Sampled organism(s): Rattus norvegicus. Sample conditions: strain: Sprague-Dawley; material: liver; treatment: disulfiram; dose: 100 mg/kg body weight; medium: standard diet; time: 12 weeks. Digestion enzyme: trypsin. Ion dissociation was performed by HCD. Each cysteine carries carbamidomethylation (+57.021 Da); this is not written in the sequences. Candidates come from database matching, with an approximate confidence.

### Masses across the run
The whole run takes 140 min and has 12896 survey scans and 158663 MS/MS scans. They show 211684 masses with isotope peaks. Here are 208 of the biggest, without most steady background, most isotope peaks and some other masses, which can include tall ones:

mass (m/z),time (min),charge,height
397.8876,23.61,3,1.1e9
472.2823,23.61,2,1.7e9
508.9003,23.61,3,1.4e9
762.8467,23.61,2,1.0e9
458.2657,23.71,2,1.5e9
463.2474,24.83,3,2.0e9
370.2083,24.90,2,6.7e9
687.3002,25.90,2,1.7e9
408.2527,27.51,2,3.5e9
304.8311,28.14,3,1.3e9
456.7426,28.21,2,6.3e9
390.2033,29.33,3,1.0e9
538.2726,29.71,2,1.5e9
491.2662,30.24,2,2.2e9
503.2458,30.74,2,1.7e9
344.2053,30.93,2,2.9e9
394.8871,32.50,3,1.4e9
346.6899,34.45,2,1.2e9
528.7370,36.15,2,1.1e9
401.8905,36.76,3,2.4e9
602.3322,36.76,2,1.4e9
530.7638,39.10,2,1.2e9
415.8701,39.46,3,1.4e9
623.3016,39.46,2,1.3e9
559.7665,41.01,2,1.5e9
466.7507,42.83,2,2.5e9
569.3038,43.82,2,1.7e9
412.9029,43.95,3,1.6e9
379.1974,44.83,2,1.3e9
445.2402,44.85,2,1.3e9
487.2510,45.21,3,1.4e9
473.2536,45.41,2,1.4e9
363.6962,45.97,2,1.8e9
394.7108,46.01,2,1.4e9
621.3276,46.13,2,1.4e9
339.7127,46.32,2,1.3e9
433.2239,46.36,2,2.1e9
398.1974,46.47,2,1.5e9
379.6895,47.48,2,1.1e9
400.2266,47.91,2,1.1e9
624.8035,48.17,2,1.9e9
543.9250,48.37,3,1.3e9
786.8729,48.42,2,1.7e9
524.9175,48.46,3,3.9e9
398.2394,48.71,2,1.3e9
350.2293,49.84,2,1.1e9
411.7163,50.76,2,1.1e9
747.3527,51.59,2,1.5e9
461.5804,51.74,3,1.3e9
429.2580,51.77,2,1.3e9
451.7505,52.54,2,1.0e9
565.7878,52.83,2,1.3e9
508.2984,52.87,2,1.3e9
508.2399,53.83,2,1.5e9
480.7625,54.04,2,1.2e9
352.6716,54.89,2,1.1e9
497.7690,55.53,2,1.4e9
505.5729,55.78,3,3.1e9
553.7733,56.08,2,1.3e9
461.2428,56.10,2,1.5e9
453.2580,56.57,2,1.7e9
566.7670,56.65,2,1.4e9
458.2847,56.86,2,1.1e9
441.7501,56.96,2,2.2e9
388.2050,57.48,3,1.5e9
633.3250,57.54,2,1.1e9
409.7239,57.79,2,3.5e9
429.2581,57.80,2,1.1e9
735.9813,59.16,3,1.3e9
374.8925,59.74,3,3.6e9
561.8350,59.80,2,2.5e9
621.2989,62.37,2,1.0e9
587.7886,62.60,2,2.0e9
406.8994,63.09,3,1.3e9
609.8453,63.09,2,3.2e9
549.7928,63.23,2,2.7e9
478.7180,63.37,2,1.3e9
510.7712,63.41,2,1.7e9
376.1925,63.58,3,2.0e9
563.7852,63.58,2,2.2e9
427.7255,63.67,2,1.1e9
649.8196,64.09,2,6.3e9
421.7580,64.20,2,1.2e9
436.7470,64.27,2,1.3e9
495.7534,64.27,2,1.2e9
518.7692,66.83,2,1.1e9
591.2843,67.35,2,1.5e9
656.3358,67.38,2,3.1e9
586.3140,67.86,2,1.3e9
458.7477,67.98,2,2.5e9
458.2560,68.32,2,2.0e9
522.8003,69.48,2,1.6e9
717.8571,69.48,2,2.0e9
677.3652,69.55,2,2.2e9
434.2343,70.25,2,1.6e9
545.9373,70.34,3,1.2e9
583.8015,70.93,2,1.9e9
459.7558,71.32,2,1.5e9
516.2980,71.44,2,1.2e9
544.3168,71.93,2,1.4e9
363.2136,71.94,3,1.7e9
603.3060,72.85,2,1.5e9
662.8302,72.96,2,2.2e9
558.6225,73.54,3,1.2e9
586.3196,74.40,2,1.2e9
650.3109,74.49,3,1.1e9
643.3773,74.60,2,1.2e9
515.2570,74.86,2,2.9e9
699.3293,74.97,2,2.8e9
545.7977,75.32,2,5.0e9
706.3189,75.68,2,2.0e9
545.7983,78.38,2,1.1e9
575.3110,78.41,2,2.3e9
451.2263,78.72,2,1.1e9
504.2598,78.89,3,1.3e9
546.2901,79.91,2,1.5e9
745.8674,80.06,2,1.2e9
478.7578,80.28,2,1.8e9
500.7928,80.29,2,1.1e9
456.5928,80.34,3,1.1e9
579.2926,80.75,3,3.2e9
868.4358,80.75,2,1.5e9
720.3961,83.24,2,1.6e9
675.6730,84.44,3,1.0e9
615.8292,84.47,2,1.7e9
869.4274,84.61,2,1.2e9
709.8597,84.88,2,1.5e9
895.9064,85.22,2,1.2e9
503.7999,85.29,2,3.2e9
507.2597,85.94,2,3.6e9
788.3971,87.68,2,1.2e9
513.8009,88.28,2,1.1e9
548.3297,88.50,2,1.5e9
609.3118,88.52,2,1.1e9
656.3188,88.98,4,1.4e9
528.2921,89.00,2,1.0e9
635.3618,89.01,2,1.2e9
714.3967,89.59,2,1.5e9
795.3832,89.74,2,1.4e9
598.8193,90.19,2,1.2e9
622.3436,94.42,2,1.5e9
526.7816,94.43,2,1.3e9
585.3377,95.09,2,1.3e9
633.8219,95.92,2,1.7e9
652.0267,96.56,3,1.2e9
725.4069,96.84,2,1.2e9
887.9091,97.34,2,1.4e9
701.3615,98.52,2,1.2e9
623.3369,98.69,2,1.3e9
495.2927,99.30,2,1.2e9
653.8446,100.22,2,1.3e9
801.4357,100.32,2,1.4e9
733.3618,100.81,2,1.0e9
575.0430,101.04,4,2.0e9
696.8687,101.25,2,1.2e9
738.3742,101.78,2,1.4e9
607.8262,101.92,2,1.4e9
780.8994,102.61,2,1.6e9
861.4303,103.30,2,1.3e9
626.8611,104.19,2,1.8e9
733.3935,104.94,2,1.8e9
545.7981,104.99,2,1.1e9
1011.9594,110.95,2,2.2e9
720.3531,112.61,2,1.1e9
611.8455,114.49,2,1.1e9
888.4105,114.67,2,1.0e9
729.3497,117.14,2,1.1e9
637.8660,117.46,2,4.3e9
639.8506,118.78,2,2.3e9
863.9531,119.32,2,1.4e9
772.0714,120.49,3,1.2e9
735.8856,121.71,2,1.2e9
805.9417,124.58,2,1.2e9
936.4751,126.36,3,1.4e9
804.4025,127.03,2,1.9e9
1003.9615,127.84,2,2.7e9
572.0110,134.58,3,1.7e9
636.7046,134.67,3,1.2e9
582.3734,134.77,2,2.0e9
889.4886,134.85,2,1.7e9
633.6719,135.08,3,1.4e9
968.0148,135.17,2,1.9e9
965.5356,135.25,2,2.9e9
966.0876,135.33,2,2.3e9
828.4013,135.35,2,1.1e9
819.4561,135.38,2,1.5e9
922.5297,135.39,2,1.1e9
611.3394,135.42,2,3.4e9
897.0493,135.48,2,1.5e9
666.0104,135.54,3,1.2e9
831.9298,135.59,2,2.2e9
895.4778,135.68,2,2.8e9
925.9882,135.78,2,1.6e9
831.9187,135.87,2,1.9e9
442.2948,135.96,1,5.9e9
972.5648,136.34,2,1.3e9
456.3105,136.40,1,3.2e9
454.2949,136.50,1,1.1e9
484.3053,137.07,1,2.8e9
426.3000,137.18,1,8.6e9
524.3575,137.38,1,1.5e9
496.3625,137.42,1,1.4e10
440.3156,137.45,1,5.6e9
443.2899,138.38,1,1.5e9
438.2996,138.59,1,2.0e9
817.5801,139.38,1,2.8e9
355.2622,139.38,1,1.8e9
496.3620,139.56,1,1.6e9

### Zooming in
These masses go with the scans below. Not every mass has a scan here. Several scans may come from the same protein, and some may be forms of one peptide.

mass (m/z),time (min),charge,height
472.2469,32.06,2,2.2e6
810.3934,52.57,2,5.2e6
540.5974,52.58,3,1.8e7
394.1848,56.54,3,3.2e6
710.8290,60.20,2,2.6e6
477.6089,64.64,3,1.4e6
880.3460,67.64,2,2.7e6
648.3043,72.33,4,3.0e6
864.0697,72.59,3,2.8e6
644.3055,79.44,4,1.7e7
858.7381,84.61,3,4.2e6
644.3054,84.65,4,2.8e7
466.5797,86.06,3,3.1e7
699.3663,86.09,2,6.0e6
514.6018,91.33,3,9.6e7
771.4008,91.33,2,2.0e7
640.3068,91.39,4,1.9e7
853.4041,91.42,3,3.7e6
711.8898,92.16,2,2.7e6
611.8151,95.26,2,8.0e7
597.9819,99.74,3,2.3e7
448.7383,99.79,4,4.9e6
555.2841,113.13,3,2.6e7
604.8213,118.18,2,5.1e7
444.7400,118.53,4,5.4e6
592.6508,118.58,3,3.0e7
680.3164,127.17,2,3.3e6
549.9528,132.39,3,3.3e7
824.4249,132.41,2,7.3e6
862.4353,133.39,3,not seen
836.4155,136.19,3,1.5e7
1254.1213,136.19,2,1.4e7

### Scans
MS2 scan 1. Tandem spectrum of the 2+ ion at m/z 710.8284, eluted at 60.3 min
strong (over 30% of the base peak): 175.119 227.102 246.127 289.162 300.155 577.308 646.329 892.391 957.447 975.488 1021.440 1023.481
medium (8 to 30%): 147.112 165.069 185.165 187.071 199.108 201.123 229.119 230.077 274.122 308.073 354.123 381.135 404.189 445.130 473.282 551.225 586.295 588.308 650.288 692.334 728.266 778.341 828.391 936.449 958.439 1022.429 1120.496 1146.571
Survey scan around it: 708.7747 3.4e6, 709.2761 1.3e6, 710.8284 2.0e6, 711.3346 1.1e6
Labelled peaks:
y1 +R 175.119
y4 +ANL 473.282
y5 +D 588.308
y8 +SFN 936.449
y9 +S 1023.481
b4-NH3 381.135
Shortlist:
* GNPESSFNDANLR (probable, 90%)
Protein: Cytochrome P450 2D3 (Cyp2d3, P12938)
Further peaks fit a co-eluting peptide: ADIVENQVM[Oxidation]DNR (2+, m/z 710.33): b2 187.071, y2 289.162, b3 300.155, y3 404.189, y4 551.225, y5 650.288, y7 892.391, y8 1021.440, y9 1120.496

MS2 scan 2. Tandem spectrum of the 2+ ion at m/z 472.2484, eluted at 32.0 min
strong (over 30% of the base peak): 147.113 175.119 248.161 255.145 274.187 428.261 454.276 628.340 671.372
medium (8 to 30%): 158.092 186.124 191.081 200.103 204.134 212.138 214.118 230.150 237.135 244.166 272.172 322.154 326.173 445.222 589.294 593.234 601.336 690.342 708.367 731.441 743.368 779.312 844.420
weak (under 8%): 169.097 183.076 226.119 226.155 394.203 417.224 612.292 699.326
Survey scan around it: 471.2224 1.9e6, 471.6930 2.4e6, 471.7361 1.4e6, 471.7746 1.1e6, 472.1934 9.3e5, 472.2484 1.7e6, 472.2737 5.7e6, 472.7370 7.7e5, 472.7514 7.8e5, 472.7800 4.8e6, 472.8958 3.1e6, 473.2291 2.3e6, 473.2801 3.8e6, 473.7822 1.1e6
Labelled peaks:
y1 +R 175.119
y2 +P 272.172
y5 +SET 589.294
y6 +T 690.342
y7++ +P 394.203
y8 +G 844.420
y1-NH3 158.092
y2-NH3 255.145
a3 226.155
Shortlist:
* VGPTSETPR (secure, 99%)
Protein: Coagulation factor X (F10, Q63207)

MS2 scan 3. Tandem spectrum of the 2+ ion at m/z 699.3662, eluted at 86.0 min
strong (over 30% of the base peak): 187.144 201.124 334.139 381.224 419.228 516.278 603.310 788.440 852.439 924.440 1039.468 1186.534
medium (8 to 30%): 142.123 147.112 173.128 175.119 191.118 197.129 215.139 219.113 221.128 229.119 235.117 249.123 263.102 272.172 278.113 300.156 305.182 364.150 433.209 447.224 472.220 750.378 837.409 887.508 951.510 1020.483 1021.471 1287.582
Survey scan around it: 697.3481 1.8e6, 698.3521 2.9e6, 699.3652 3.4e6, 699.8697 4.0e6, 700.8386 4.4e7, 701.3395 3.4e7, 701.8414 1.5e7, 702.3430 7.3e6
Labelled peaks:
y1 +K 147.112
y3 +PH 381.224
y7 852.439
y8 +V 951.510
b2 +FA 219.113
b3 +D 334.139
b4 +I 447.224
y7-CH4SO 788.440
y8-CH4SO 887.508
a2 191.118
a4 419.228
int(ADI) 300.156
int(PM[Oxidation]NL) 472.220
Shortlist:
* FADIVPM[Oxidation]NLPHK (secure, 99%)
Protein: Cytochrome P450 2D3 (Cyp2d3, P12938)

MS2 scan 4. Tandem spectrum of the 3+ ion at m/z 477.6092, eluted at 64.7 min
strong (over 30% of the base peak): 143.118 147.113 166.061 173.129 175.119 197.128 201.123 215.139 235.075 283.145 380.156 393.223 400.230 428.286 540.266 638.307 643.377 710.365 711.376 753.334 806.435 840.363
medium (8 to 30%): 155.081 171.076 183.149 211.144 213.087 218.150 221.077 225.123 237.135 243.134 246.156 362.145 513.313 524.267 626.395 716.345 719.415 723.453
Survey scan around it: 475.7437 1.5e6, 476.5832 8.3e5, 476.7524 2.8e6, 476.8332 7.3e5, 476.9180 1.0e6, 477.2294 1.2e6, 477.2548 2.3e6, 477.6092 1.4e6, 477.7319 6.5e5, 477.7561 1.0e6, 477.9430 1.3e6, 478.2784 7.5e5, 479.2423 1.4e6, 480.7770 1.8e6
Labelled peaks:
y1 +R 175.119
y3 +PQ 400.230
y4 +I 513.313
y5 +L 626.395
y6 +P 723.453
Shortlist:
* HKELEAPLIPQR (probable, 90%)
Protein: Adhesion G protein-coupled receptor L2 (Adgrl2, O88923)
Further peaks fit a co-eluting peptide: LSDNMFAR (2+, m/z 477.23): b2 201.123, y2 246.156, y3 393.223, y4 524.267, y5 638.307, y6 753.334, y7 840.363

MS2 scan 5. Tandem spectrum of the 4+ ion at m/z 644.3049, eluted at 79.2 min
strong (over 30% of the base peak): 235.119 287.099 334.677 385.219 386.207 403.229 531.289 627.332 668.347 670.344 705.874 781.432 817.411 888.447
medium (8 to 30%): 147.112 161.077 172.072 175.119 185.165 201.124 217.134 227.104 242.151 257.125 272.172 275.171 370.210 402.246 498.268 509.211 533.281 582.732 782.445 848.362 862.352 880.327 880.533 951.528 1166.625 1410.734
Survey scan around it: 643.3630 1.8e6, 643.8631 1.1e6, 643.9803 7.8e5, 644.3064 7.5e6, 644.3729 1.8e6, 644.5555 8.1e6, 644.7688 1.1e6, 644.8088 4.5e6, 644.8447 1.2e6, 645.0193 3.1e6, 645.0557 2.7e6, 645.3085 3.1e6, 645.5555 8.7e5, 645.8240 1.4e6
Labelled peaks:
y1 +R 175.119
y3 +VQ 402.246
y4 +E 531.289
y5 +H 668.347
y5++ 334.677
y6 +I 781.432
y8 +AV 951.528
y10 +TN 1166.625
y12 +PF 1410.734
y12++ 705.874
b2 +HP 235.119
b9++ 509.211
b10++ +M[Oxidation] 582.732
y3-NH3 385.219
b8-H2O 862.352
int(PE) 227.104
Shortlist:
* HPEMADQAHM[Oxidation]PFTNAVIHEVQR (probable, 85%)
Protein: Cytochrome P450 2D3 (Cyp2d3, P12938)

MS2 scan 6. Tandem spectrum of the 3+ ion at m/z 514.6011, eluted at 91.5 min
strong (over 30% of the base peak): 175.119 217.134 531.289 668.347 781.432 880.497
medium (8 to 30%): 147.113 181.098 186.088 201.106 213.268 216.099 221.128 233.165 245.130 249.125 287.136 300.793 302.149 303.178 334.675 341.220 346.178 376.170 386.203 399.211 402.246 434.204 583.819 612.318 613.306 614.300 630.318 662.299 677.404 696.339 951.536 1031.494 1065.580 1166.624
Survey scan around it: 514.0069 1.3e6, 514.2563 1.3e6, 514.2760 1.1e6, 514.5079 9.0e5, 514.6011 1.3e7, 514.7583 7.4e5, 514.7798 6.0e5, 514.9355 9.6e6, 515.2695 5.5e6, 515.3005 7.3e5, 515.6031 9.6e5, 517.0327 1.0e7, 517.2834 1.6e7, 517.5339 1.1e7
Relative to scan 5, this peptide measures about 1032.41 Da lighter. Recurring here: that scan's y1, y3, y4, y5, y5++, y6, y8 and y10.
Labelled peaks:
y1 +R 175.119
y2 +Q 303.178
y3 +V 402.246
y4 +E 531.289
y5 +H 668.347
y5++ 334.675
y6 +I 781.432
y7 +V 880.497
y8 +A 951.536
y9 +N 1065.580
y10 +T 1166.624
y10++ 583.819
b3 +MPF 376.170
b6 +TNA 662.299
a2 201.106
int(NA) 186.088
int(TN) 216.099
int(PF-CO) 217.134
int(FT-CO) 221.128
int(PF) 245.130
int(FT) 249.125
int(TNA) 287.136
int(PFT) 346.178
int(TNAV) 386.203
int(FTNA) 434.204
Shortlist:
* MPFTNAVIHEVQR (secure, 99%)
Protein: Cytochrome P450 2D3 (Cyp2d3, P12938) (or a close relative)

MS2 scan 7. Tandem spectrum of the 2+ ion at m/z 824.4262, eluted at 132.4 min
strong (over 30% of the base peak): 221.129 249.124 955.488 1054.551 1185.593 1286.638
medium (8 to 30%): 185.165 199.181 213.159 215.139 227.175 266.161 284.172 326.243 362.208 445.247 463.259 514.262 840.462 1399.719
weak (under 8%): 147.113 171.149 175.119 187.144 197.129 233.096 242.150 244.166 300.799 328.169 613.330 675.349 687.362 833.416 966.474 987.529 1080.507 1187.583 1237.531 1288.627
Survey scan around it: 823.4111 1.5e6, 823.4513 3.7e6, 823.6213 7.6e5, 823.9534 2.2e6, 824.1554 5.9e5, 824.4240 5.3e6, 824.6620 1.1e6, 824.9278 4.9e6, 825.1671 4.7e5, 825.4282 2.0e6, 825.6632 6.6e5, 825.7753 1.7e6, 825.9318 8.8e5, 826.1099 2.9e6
Labelled peaks:
y1 +K 147.113
y2 +H 284.172
y4 +TE 514.262
y5 +V 613.330
y7 +NL 840.462
y8 +D 955.488
y9 +V 1054.551
y10 +M 1185.593
y11 +T 1286.638
y12 +L 1399.719
b2 +TF 249.124
b3 +L 362.208
b4 +T 463.259
y2-H2O 266.161
b4-H2O 445.247
b6-H2O 675.349
a2 221.129
int(LV-CO) 185.165
int(LT-CO) 187.144
int(LT-H2O) 197.129
int(LV) 213.159
int(LT) 215.139
int(TM) 233.096
Shortlist:
* TFLTMVDNLVTEHK (secure, 99%)
Protein: Cytochrome P450 2D3 (Cyp2d3, P12938)

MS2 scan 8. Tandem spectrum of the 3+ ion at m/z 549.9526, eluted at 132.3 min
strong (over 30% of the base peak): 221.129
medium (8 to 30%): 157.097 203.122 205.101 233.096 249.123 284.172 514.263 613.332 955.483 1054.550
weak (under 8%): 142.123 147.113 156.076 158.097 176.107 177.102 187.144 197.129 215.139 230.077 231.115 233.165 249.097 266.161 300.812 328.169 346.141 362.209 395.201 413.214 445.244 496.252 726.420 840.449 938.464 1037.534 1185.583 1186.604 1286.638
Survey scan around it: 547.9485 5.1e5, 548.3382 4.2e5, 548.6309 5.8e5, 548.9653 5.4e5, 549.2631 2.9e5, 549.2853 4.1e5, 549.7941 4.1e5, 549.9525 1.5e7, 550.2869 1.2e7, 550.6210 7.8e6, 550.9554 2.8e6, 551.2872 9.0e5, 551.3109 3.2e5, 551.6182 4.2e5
The same neutral mass as scan 7, at another charge and at about the same time. Shared peaks include that scan's y2, y4, y5, y7, y8, y9, y10 and y11.
Labelled peaks:
y1 +K 147.113
y2 +H 284.172
y3 +E 413.214
y4 +T 514.263
y5 +V 613.332
y6 +L 726.420
y7 +N 840.449
y8 +D 955.483
y9 +V 1054.550
y10 +M 1185.583
y11 +T 1286.638
b2 +TF 249.123
b3 +L 362.209
y2-H2O 266.161
y3-H2O 395.201
y4-H2O 496.252
y8-NH3 938.464
y9-NH3 1037.534
b2-H2O 231.115
b4-H2O 445.244
a2 221.129
int(LT-CO) 187.144
int(LT-H2O) 197.129
int(TM-CO) 205.101
int(LT) 215.139
int(DN) 230.077
int(TM) 233.096
int(MVD) 346.141
Shortlist:
* TFLTMVDNLVTEHK (secure, 99%)
Protein: Cytochrome P450 2D3 (Cyp2d3, P12938)

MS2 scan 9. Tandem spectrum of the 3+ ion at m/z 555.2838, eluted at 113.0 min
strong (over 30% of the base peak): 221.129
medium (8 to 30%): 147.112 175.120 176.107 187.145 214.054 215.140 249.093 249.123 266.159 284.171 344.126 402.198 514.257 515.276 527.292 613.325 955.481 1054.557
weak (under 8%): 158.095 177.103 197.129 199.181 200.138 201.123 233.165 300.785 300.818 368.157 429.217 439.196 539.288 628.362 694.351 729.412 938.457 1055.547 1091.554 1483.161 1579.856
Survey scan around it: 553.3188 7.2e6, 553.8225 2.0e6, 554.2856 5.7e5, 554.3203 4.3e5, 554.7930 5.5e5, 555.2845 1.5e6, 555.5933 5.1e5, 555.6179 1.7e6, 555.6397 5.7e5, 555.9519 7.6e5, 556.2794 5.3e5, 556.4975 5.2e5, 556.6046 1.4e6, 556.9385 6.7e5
Against scan 7, this peptide measures about 15.99 Da heavier. Recurring here: that scan's b2, y1, y2, y4, y5, y8 and y9.
Labelled peaks:
y1 +K 147.112
y2 +H 284.171
y4 +TE 514.257
y5 +V 613.325
y8 +DNL 955.481
y9 +V 1054.557
b2 +TF 249.123
y2-H2O 266.159
y8-NH3 938.457
a2 221.129
int(LT-CO) 187.145
int(LT-H2O) 197.129
int(VT) 201.123
int(LT) 215.140
int(TEH) 368.157
Shortlist:
* TFLTM[Oxidation]VDNLVTEHK (secure, 99%)
Protein: Cytochrome P450 2D3 (Cyp2d3, P12938)

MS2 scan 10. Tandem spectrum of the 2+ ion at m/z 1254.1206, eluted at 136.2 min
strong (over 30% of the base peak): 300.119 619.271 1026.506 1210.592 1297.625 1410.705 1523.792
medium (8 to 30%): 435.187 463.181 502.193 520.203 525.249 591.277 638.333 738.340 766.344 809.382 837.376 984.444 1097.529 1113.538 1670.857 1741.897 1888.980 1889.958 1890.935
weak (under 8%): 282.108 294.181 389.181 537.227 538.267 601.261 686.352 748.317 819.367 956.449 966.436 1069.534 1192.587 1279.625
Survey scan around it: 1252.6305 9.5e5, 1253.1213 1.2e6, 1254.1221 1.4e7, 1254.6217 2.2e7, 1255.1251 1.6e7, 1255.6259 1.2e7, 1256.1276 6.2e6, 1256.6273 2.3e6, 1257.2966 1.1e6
Labelled peaks:
y2 +FK 294.181
y4 +CA 525.249
y5 +L 638.333
y8 +PYQ 1026.506
y9 +S 1113.538
y12 +LSP 1410.705
y13 +L 1523.792
y14 +F 1670.857
y15 +A 1741.897
y16 +F 1888.980
b3 +PSD 300.119
b4 +Y 463.181
b5 +G 520.203
b6 +V 619.271
b7 +F 766.344
b8 +A 837.376
b9 +F 984.444
b10 +L 1097.529
b3-H2O 282.108
b5-H2O 502.193
b6-H2O 601.261
b8-H2O 819.367
b9-H2O 966.436
b12-H2O 1279.625
a4 435.187
a6 591.277
a7 738.340
a8 809.382
a9 956.449
a10 1069.534
int(PYQ) 389.181
int(PSPYQL) 686.352
Shortlist:
* PSDYGVFAFLLSPSPYQLCAFK (secure, 99%)
Protein: Cytochrome P450 2D3 (Cyp2d3, P12938)

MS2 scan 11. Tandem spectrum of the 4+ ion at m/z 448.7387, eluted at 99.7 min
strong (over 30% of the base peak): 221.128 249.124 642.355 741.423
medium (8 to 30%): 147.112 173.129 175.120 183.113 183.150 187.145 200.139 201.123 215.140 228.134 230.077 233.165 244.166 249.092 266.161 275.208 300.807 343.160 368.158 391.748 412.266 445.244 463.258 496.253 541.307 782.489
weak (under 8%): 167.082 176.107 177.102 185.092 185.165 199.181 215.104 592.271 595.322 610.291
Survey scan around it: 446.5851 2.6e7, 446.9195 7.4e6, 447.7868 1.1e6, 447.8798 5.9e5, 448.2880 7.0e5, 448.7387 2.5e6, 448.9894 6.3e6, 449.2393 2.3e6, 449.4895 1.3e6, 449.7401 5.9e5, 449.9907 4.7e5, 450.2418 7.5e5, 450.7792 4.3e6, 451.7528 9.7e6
Against scan 9, the neutral mass is about 128.10 Da heavier. Recurring here: that scan's b2 and y1. Moved by the same mass: that scan's y2 to 412.266 (y3 here), y4 to 642.355 (y5 here), y5 to 741.423 (y6 here).
Labelled peaks:
y1 +K 147.112
y2 +K 275.208
y3 +H 412.266
y4 +E 541.307
y5 +T 642.355
y6 +V 741.423
b2 +TF 249.124
b4 +LT 463.258
b5 +M[Oxidation] 610.291
b4-H2O 445.244
b5-H2O 592.271
a2 221.128
int(VT-CO) 173.129
int(VT-H2O) 183.113
int(LT-CO) 187.145
int(NL-CO) 200.139
int(VT) 201.123
int(VD) 215.104
int(LT) 215.140
int(NL) 228.134
int(DN) 230.077
int(TM[Oxidation]) 249.092
int(HK) 266.161
int(DNL) 343.160
int(TEH) 368.158
int(TEHK) 496.253
Shortlist:
* TFLTM[Oxidation]VDNLVTEHKK (secure, 99%)
Protein: Cytochrome P450 2D3 (Cyp2d3, P12938)

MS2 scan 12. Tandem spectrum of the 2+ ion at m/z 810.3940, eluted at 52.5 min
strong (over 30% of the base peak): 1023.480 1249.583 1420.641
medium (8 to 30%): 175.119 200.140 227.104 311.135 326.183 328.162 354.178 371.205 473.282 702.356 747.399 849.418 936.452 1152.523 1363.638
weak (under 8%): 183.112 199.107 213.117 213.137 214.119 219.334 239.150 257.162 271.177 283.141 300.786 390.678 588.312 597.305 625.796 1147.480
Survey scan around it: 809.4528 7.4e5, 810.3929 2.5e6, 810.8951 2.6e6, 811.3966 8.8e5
Relative to scan 1, this peptide measures about 199.13 Da heavier. Recurring here: scan 1's y1, y4, y5, y8 and y9.
Labelled peaks:
y1 +R 175.119
y4 +ANL 473.282
y5 +D 588.312
y6 +N 702.356
y7 +F 849.418
y8 +S 936.452
y9 +S 1023.480
y10 +E 1152.523
y11 +P 1249.583
y12 +N 1363.638
y13 +G 1420.641
b2 +AK 200.140
b3 +G 257.162
b4 +N 371.205
b6 +PE 597.305
b11 1147.480
y2-NH3 271.177
b2-NH3 183.112
b3-H2O 239.150
b4-NH3 354.178
int(PE-CO) 199.107
int(PE) 227.104
Shortlist:
* AKGNPESSFNDANLR (secure, 99%)
Protein: Cytochrome P450 2D3 (Cyp2d3, P12938)

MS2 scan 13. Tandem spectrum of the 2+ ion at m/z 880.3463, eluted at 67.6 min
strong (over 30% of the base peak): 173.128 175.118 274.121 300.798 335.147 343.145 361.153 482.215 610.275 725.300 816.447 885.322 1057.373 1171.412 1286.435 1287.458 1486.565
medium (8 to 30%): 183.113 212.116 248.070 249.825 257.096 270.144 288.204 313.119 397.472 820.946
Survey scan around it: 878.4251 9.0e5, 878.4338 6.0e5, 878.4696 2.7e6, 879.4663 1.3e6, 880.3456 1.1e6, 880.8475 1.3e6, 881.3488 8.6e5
Labelled peaks:
y1 +R 175.118
y2 +C 335.147
y3 +F 482.215
y4 +Q 610.275
y5 +D 725.300
y6 +C 885.322
y8 +GD 1057.373
y9 +N 1171.412
y10 +D 1286.435
y12 +SL 1486.565
b2 +LC 274.121
b3 +S 361.153
b3-H2O 343.145
int(CS) 248.070
Shortlist:
* LCSLDNGDCDQFCR (secure, 99%)
Protein: Coagulation factor X (F10, Q63207)

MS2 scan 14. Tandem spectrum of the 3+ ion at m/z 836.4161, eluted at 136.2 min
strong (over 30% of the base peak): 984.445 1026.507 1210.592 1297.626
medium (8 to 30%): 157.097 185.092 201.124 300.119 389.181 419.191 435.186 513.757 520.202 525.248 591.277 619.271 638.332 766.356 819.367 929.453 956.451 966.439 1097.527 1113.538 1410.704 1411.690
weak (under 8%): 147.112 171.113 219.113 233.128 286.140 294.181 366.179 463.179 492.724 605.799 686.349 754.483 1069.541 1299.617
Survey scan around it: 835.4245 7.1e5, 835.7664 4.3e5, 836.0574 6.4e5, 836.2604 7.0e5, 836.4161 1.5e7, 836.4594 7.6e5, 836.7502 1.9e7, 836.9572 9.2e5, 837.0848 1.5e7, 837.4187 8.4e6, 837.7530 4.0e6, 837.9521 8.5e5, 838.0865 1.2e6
Same neutral mass as scan 10, in a different charge state and at about the same time. Shared peaks include that scan's b9, b10, y2, y4, y5, y8, y9 and y12.
Labelled peaks:
y1 +K 147.112
y2 +F 294.181
y4 +CA 525.248
y5 +L 638.332
y7 +YQ 929.453
y8 +P 1026.507
y8++ 513.757
y9 +S 1113.538
y10++ +P 605.799
y12 +LS 1410.704
b2 +PS 185.092
b3 +D 300.119
b4 +Y 463.179
b5 +G 520.202
b6 +V 619.271
b9 +FAF 984.445
b10 +L 1097.527
b8-H2O 819.367
b9-H2O 966.439
a2 157.097
a4 435.186
a6 591.277
a9 956.451
a10 1069.541
int(LS) 201.124
int(FA) 219.113
int(FAF) 366.179
int(PYQ) 389.181
int(PSPYQL) 686.349
Shortlist:
* PSDYGVFAFLLSPSPYQLCAFK (secure, 99%)
Protein: Cytochrome P450 2D3 (Cyp2d3, P12938)

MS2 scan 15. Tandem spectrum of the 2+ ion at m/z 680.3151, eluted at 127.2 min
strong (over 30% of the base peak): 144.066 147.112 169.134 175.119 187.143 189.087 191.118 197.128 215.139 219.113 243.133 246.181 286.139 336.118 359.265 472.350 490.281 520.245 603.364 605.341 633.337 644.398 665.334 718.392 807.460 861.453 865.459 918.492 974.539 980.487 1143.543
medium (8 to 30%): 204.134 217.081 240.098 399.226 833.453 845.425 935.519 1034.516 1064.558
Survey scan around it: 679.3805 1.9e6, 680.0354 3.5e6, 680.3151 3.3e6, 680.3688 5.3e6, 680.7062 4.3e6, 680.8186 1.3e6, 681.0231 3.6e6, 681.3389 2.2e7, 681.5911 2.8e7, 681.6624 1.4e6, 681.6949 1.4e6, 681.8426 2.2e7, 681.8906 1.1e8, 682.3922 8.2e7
Labelled peaks:
y1 +R 175.119
y4 +AML 490.281
y5 +I 603.364
y6 +D 718.392
y7 +F 865.459
y8 +D 980.487
y9 +Y 1143.543
b2 +DT 217.081
a2 189.087
Shortlist:
* DTYDFDIAMLR (secure, 99%)
Protein: Coagulation factor X (F10, Q63207)
Further peaks fit a co-eluting peptide: LKEM[Oxidation]FPVIEQYGDILVK (3+, m/z 680.03): y1 147.112, y2 246.181, y3 359.265, y4 472.350, y6 644.398, b5 665.334, y7 807.460, b7 861.453, y8 935.519, b8 974.539, y9 1064.558

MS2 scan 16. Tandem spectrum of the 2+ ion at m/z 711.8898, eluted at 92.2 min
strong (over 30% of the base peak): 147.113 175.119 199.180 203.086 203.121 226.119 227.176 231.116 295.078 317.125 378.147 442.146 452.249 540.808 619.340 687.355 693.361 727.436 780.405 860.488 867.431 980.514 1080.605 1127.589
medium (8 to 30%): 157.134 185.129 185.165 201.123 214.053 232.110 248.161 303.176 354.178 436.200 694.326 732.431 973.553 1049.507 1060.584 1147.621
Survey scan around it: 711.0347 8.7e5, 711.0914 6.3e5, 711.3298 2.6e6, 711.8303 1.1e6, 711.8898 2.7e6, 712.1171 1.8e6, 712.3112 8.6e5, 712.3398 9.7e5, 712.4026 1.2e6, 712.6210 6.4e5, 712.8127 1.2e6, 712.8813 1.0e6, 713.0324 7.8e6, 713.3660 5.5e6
Labelled peaks:
y1 +K 147.113
y6 619.340
y7 +L 732.431
y8 +Q 860.488
y9 +I 973.553
y10 +S 1060.584
y11 +S 1147.621
Shortlist:
* GAFSSIQLSANTVK (probable, 90%)
Protein: Adhesion G protein-coupled receptor L2 (Adgrl2, O88923)
Further peaks fit a co-eluting peptide: M[Oxidation]M[Oxidation]FLSSATAFQR (2+, m/z 711.33): y1 175.119, b2 295.078, y2 303.176, b3 442.146, y8 867.431, y9 980.514, y10 1127.589

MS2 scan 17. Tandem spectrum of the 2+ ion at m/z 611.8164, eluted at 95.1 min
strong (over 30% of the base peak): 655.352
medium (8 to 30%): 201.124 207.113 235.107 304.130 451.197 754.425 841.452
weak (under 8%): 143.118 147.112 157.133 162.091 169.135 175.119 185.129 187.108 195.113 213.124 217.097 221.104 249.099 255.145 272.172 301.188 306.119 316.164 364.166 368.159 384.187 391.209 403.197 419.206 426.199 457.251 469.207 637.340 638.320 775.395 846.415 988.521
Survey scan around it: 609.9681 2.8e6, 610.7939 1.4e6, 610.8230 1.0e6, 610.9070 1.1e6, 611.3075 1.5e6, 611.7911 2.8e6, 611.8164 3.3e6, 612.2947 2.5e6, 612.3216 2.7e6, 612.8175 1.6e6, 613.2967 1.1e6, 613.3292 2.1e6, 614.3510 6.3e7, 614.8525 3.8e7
Labelled peaks:
y1 +R 175.119
y2 +P 272.172
y4 +GQ 457.251
y6 +PT 655.352
y7 +V 754.425
y8 +S 841.452
y9 +F 988.521
b2 +FS 235.107
b4 +FS 469.207
y2-NH3 255.145
y6-H2O 637.340
y6-NH3 638.320
b2-H2O 217.097
b3-H2O 364.166
b4-H2O 451.197
a2 207.113
int(SV) 187.108
int(PTGQ) 384.187
Shortlist:
* FSFSVPTGQPR (secure, 99%)
Protein: Cytochrome P450 2D3 (Cyp2d3, P12938)

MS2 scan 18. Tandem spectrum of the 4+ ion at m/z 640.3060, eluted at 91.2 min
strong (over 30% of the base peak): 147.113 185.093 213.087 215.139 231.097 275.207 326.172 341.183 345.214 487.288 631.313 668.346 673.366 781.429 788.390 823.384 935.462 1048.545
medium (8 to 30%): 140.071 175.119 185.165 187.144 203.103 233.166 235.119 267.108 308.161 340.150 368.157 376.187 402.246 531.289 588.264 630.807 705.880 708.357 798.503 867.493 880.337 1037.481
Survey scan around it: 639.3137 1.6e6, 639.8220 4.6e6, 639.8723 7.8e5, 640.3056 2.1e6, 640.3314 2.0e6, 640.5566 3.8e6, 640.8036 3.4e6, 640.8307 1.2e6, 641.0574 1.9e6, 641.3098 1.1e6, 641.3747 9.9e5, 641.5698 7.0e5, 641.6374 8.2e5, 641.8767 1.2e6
Compared with scan 5, the neutral mass is about 16.00 Da lighter. The peaks in common include scan 5's b2, y1, y3, y4, y5, y6 and y12++.
Labelled peaks:
y1 +R 175.119
y3 +VQ 402.246
y4 +E 531.289
y5 +H 668.346
y6 +I 781.429
y12++ 705.880
b2 +HP 235.119
y9-NH3 1048.545
Shortlist:
* HPEMADQAHMPFTNAVIHEVQR (probable, 90%)
Protein: Cytochrome P450 2D3 (Cyp2d3, P12938)
Further peaks fit a co-eluting peptide: ETLFDWPDKK (2+, m/z 639.82): y1 147.113, b2 231.097, y2 275.207, y4 487.288, y5 673.366, y6 788.390, y7 935.462

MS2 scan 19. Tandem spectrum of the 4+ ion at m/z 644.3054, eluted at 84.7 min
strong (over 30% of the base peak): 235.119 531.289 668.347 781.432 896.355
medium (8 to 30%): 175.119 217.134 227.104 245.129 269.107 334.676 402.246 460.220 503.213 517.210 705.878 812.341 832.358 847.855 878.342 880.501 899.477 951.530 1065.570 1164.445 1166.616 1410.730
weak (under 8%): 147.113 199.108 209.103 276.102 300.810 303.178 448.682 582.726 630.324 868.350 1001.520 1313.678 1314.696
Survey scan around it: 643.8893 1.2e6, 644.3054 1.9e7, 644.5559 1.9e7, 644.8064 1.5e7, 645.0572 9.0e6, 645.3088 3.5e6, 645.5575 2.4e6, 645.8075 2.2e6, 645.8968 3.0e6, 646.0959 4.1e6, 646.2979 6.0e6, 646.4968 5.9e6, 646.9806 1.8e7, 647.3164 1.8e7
The same precursor as scan 5, but 6 min later. A modification may sit on another residue here, which would move the fragments between the two sites. Shared peaks include that scan's y4, y5, y5++, y6, y8, y10, y12 and y12++.
Labelled peaks:
y1 +R 175.119
y2 +Q 303.178
y3 +V 402.246
y4 +E 531.289
y5 +H 668.347
y5++ 334.676
y6 +I 781.432
y7 +V 880.501
y8 +A 951.530
y9 +N 1065.570
y10 +T 1166.616
y11 +F 1313.678
y12 +P 1410.730
y12++ 705.878
b2 +HP 235.119
b8 896.355
b8++ 448.682
b9++ +H 517.210
b10 +M 1164.445
b10++ 582.726
b14++ 812.341
b15++ +A 847.855
b8-CH4SO 832.358
b8-H2O 878.342
int(PE-CO) 199.108
int(AH) 209.103
int(PF-CO) 217.134
int(PE) 227.104
int(PF) 245.129
int(HM) 269.107
int(PFTN) 460.220
int(PFTNAV) 630.324
Shortlist:
* HPEM[Oxidation]ADQAHMPFTNAVIHEVQR (secure, 99%)
Protein: Cytochrome P450 2D3 (Cyp2d3, P12938)

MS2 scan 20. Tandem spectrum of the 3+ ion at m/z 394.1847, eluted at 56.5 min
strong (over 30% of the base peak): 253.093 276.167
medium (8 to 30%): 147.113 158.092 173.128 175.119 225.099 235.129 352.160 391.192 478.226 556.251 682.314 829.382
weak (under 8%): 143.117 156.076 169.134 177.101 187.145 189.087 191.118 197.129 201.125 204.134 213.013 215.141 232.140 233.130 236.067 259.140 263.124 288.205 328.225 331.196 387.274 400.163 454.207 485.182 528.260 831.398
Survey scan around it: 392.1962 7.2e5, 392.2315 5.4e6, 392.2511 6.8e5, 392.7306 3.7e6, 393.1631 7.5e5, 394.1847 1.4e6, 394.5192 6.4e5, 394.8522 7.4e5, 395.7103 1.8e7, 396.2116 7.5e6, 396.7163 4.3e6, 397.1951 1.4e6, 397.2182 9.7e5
Labelled peaks:
y1 +R 175.119
y2 +T 276.167
y3 +D 391.192
y4 +S 478.226
y6 +GF 682.314
y7 +F 829.382
b3 +VDH 352.160
b5 +FG 556.251
y1-NH3 158.092
y2-NH3 259.140
int(DH-CO) 225.099
int(DH) 253.093
int(DHF) 400.163
Shortlist:
* VDHFGFSDTR (secure, 99%)
Protein: Lysosomal Pro-X carboxypeptidase (Prcp, D4AA31)

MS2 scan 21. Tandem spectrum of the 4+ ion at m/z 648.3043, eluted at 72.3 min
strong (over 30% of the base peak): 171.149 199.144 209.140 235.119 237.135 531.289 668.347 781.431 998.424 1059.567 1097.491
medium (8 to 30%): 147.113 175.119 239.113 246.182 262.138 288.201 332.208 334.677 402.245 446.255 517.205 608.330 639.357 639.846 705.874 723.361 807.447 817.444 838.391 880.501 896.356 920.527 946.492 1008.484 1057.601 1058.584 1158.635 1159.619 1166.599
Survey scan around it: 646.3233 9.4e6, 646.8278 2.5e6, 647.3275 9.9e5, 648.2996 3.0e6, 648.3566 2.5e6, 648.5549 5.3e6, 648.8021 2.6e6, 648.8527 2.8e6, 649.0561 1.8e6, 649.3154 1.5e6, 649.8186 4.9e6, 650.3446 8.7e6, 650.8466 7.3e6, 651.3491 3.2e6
Compared with scan 19, the neutral mass is about 16.00 Da heavier. The peaks in common include scan 19's y1, y3, y4, y5, y5++, y6, y7 and y12++.
Labelled peaks:
y1 +R 175.119
y3 +VQ 402.245
y4 +E 531.289
y5 +H 668.347
y5++ 334.677
y6 +I 781.431
y7 +V 880.501
y12++ 705.874
b2 +HP 235.119
b8 896.356
Shortlist:
* HPEM[Oxidation]ADQAHM[Oxidation]PFTNAVIHEVQR (probable, 90%)
Protein: Cytochrome P450 2D3 (Cyp2d3, P12938)

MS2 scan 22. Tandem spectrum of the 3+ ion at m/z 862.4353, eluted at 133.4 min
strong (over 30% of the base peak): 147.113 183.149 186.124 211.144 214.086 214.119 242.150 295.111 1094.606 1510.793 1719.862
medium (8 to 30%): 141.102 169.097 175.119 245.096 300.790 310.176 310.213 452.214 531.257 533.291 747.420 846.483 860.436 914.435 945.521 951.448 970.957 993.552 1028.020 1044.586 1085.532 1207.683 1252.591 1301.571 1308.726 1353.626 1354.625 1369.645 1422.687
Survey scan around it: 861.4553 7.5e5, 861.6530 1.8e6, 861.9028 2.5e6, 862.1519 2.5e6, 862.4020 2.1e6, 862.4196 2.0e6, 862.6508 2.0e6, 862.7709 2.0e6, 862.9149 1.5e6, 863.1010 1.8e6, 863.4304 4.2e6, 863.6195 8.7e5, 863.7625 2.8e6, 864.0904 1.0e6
Labelled peaks:
y1 +K 147.113
y18++ 1028.020
y19++ +D 1085.532
b4 531.257
Shortlist:
* KTWDPDQPPRDLTDAFLAEIEK (uncertain, 60%)
Protein: Cytochrome P450 2D3 (Cyp2d3, P12938), if the peptide is right

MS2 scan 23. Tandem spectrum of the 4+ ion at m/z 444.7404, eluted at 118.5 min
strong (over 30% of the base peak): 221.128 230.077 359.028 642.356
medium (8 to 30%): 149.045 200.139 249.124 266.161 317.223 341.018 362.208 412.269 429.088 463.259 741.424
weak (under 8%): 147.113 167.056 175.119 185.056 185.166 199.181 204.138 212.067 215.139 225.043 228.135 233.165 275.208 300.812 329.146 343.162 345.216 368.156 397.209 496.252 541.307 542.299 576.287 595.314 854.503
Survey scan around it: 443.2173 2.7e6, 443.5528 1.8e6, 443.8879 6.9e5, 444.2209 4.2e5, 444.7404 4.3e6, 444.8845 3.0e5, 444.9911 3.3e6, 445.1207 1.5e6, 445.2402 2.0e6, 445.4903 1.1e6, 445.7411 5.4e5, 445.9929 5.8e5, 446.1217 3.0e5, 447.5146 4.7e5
Against scan 11, this peptide measures about 15.99 Da lighter. Recurring here: scan 11's b2, b4, y1, y2, y3, y4, y5 and y6.
Labelled peaks:
y1 +K 147.113
y2 +K 275.208
y3 +H 412.269
y4 +E 541.307
y5 +T 642.356
y6 +V 741.424
y7 +L 854.503
y9++ +DN 542.299
b2 +TF 249.124
b3 +L 362.208
b4 +T 463.259
b5-H2O 576.287
a2 221.128
int(VDN) 329.146
int(DNL) 343.162
int(TEH) 368.156
int(TEHK) 496.252
Shortlist:
* TFLTMVDNLVTEHKK (secure, 99%)
Protein: Cytochrome P450 2D3 (Cyp2d3, P12938)

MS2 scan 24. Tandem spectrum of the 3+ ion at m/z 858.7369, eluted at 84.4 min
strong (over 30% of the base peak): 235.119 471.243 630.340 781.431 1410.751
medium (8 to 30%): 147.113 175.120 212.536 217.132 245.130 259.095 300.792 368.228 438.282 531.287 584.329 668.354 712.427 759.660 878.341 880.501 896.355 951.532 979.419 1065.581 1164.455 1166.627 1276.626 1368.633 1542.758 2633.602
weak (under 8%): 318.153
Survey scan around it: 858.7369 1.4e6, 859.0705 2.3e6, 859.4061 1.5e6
The same neutral mass as scan 5, in a different charge state, but 5 min later. A modification may sit on another residue here, which would move the fragments between the two sites. Recurring here: that scan's b2, y1, y4, y5, y6, y8, y10 and y12.
Labelled peaks:
y1 +R 175.120
y4 +EVQ 531.287
y5 +H 668.354
y6 +I 781.431
y7 +V 880.501
y8 +A 951.532
y9 +N 1065.581
y10 +T 1166.627
y12 +PF 1410.751
b2 +HP 235.119
b8 896.355
b10 +HM 1164.455
b8-H2O 878.341
int(PF-CO) 217.132
int(PF) 245.130
Shortlist:
* HPEM[Oxidation]ADQAHMPFTNAVIHEVQR (secure, 98%)
Protein: Cytochrome P450 2D3 (Cyp2d3, P12938)

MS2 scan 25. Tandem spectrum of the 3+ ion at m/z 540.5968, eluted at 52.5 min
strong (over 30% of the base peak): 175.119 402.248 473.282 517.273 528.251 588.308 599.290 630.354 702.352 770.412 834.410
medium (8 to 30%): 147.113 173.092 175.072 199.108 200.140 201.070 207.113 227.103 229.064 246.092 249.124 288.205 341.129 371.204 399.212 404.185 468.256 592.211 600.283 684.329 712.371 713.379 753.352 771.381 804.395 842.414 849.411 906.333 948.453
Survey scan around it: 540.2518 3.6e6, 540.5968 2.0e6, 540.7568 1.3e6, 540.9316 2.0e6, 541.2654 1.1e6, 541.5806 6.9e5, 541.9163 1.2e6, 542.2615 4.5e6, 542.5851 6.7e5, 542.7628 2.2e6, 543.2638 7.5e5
Same neutral mass as scan 12, at another charge and at about the same time. Recurring here: that scan's b2, b4, y1, y4, y5, y6 and y7.
Labelled peaks:
y1 +R 175.119
y2 +L 288.205
y3 +N 402.248
y4 +A 473.282
y5 +D 588.308
y6 +N 702.352
y7 +F 849.411
b2 +AK 200.140
b4 +GN 371.204
b5 +P 468.256
b7 +ES 684.329
b8-H2O 753.352
Shortlist:
* AKGNPESSFNDANLR (secure, 99%)
Protein: Cytochrome P450 2D3 (Cyp2d3, P12938)
Further peaks fit a co-eluting peptide: MNGM[Oxidation]LLNDR (2+, m/z 540.25): b2 246.092, y3 404.185, y4 517.273, y5 630.354, y7 834.410, y8 948.453

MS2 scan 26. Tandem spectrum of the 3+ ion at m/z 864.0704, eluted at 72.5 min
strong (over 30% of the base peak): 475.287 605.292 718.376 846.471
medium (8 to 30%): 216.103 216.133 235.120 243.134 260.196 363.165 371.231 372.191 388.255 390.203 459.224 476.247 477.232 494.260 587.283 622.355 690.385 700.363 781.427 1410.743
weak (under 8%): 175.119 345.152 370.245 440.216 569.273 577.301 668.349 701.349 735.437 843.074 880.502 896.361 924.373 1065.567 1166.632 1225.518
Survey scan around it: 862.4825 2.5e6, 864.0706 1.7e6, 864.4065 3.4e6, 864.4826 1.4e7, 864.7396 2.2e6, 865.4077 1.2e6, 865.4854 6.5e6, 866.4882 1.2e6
The same neutral mass as scan 21, at another charge and at about the same time. Recurring here: scan 21's b2, b8, y1, y5, y6 and y7.
Labelled peaks:
y1 +R 175.119
y5 668.349
y6 +I 781.427
y7 +V 880.502
y9 +NA 1065.567
y10 +T 1166.632
y12 +PF 1410.743
b2 +HP 235.120
b8 896.361
Shortlist:
* HPEM[Oxidation]ADQAHM[Oxidation]PFTNAVIHEVQR (probable, 90%)
Protein: Cytochrome P450 2D3 (Cyp2d3, P12938)

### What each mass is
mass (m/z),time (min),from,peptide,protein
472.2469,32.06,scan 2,VGPTSETPR,F10
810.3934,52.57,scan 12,AKGNPESSFNDANLR,Cyp2d3
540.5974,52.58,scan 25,AKGNPESSFNDANLR,Cyp2d3
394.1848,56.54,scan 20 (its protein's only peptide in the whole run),VDHFGFSDTR,Prcp (rests on one peptide)
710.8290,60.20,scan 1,GNPESSFNDANLR,Cyp2d3
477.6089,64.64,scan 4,HKELEAPLIPQR,Adgrl2
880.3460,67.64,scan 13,LCSLDNGDCDQFCR,F10
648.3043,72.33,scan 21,HPEM[Oxidation]ADQAHM[Oxidation]PFTNAVIHEVQR,Cyp2d3
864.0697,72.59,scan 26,HPEM[Oxidation]ADQAHM[Oxidation]PFTNAVIHEVQR,Cyp2d3
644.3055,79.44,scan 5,HPEMADQAHM[Oxidation]PFTNAVIHEVQR,Cyp2d3
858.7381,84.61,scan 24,HPEM[Oxidation]ADQAHMPFTNAVIHEVQR,Cyp2d3
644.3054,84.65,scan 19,HPEM[Oxidation]ADQAHMPFTNAVIHEVQR,Cyp2d3
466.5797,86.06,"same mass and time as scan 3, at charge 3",FADIVPM[Oxidation]NLPHK,Cyp2d3
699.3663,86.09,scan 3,FADIVPM[Oxidation]NLPHK,Cyp2d3
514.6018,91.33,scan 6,MPFTNAVIHEVQR,Cyp2d3 (or a close relative)
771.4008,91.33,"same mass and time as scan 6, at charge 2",MPFTNAVIHEVQR,Cyp2d3 (or a close relative)
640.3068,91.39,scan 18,HPEMADQAHMPFTNAVIHEVQR,Cyp2d3
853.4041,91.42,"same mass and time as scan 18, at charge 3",HPEMADQAHMPFTNAVIHEVQR,Cyp2d3
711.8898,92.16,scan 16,GAFSSIQLSANTVK,Adgrl2
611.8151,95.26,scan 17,FSFSVPTGQPR,Cyp2d3
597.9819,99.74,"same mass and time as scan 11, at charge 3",TFLTM[Oxidation]VDNLVTEHKK,Cyp2d3
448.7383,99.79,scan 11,TFLTM[Oxidation]VDNLVTEHKK,Cyp2d3
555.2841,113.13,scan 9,TFLTM[Oxidation]VDNLVTEHK,Cyp2d3
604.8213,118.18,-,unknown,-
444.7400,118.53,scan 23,TFLTMVDNLVTEHKK,Cyp2d3
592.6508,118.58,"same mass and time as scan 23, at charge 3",TFLTMVDNLVTEHKK,Cyp2d3
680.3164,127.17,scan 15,DTYDFDIAMLR,F10
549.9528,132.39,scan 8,TFLTMVDNLVTEHK,Cyp2d3
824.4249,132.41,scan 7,TFLTMVDNLVTEHK,Cyp2d3
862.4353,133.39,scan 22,KTWDPDQPPRDLTDAFLAEIEK (uncertain),"Cyp2d3, if the peptide is right"
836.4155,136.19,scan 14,PSDYGVFAFLLSPSPYQLCAFK,Cyp2d3
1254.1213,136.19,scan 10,PSDYGVFAFLLSPSPYQLCAFK,Cyp2d3

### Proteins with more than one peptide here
- Scans 1, 3, 5, 6, 7, 8, 9, 10, 11, 12, 14, 17, 18, 19, 21, 23, 24, 25 and 26: 9 peptides of Cytochrome P450 2D3 (Cyp2d3, P12938). These scans cover residues 249-263, 285-299, 347-380 and 467-499 of its 500 residues. 1 of the peptides could also come from a close relative. Scan 22 may belong here too.
- Scans 2, 13 and 15: 3 peptides of Coagulation factor X (F10, Q63207). These scans cover residues 128-141, 315-325 and 468-476 of its 482 residues.
- Scans 4 and 16: 2 peptides of Adhesion G protein-coupled receptor L2 (Adgrl2, O88923). These scans cover residues 696-709 and 1348-1359 of its 1487 residues.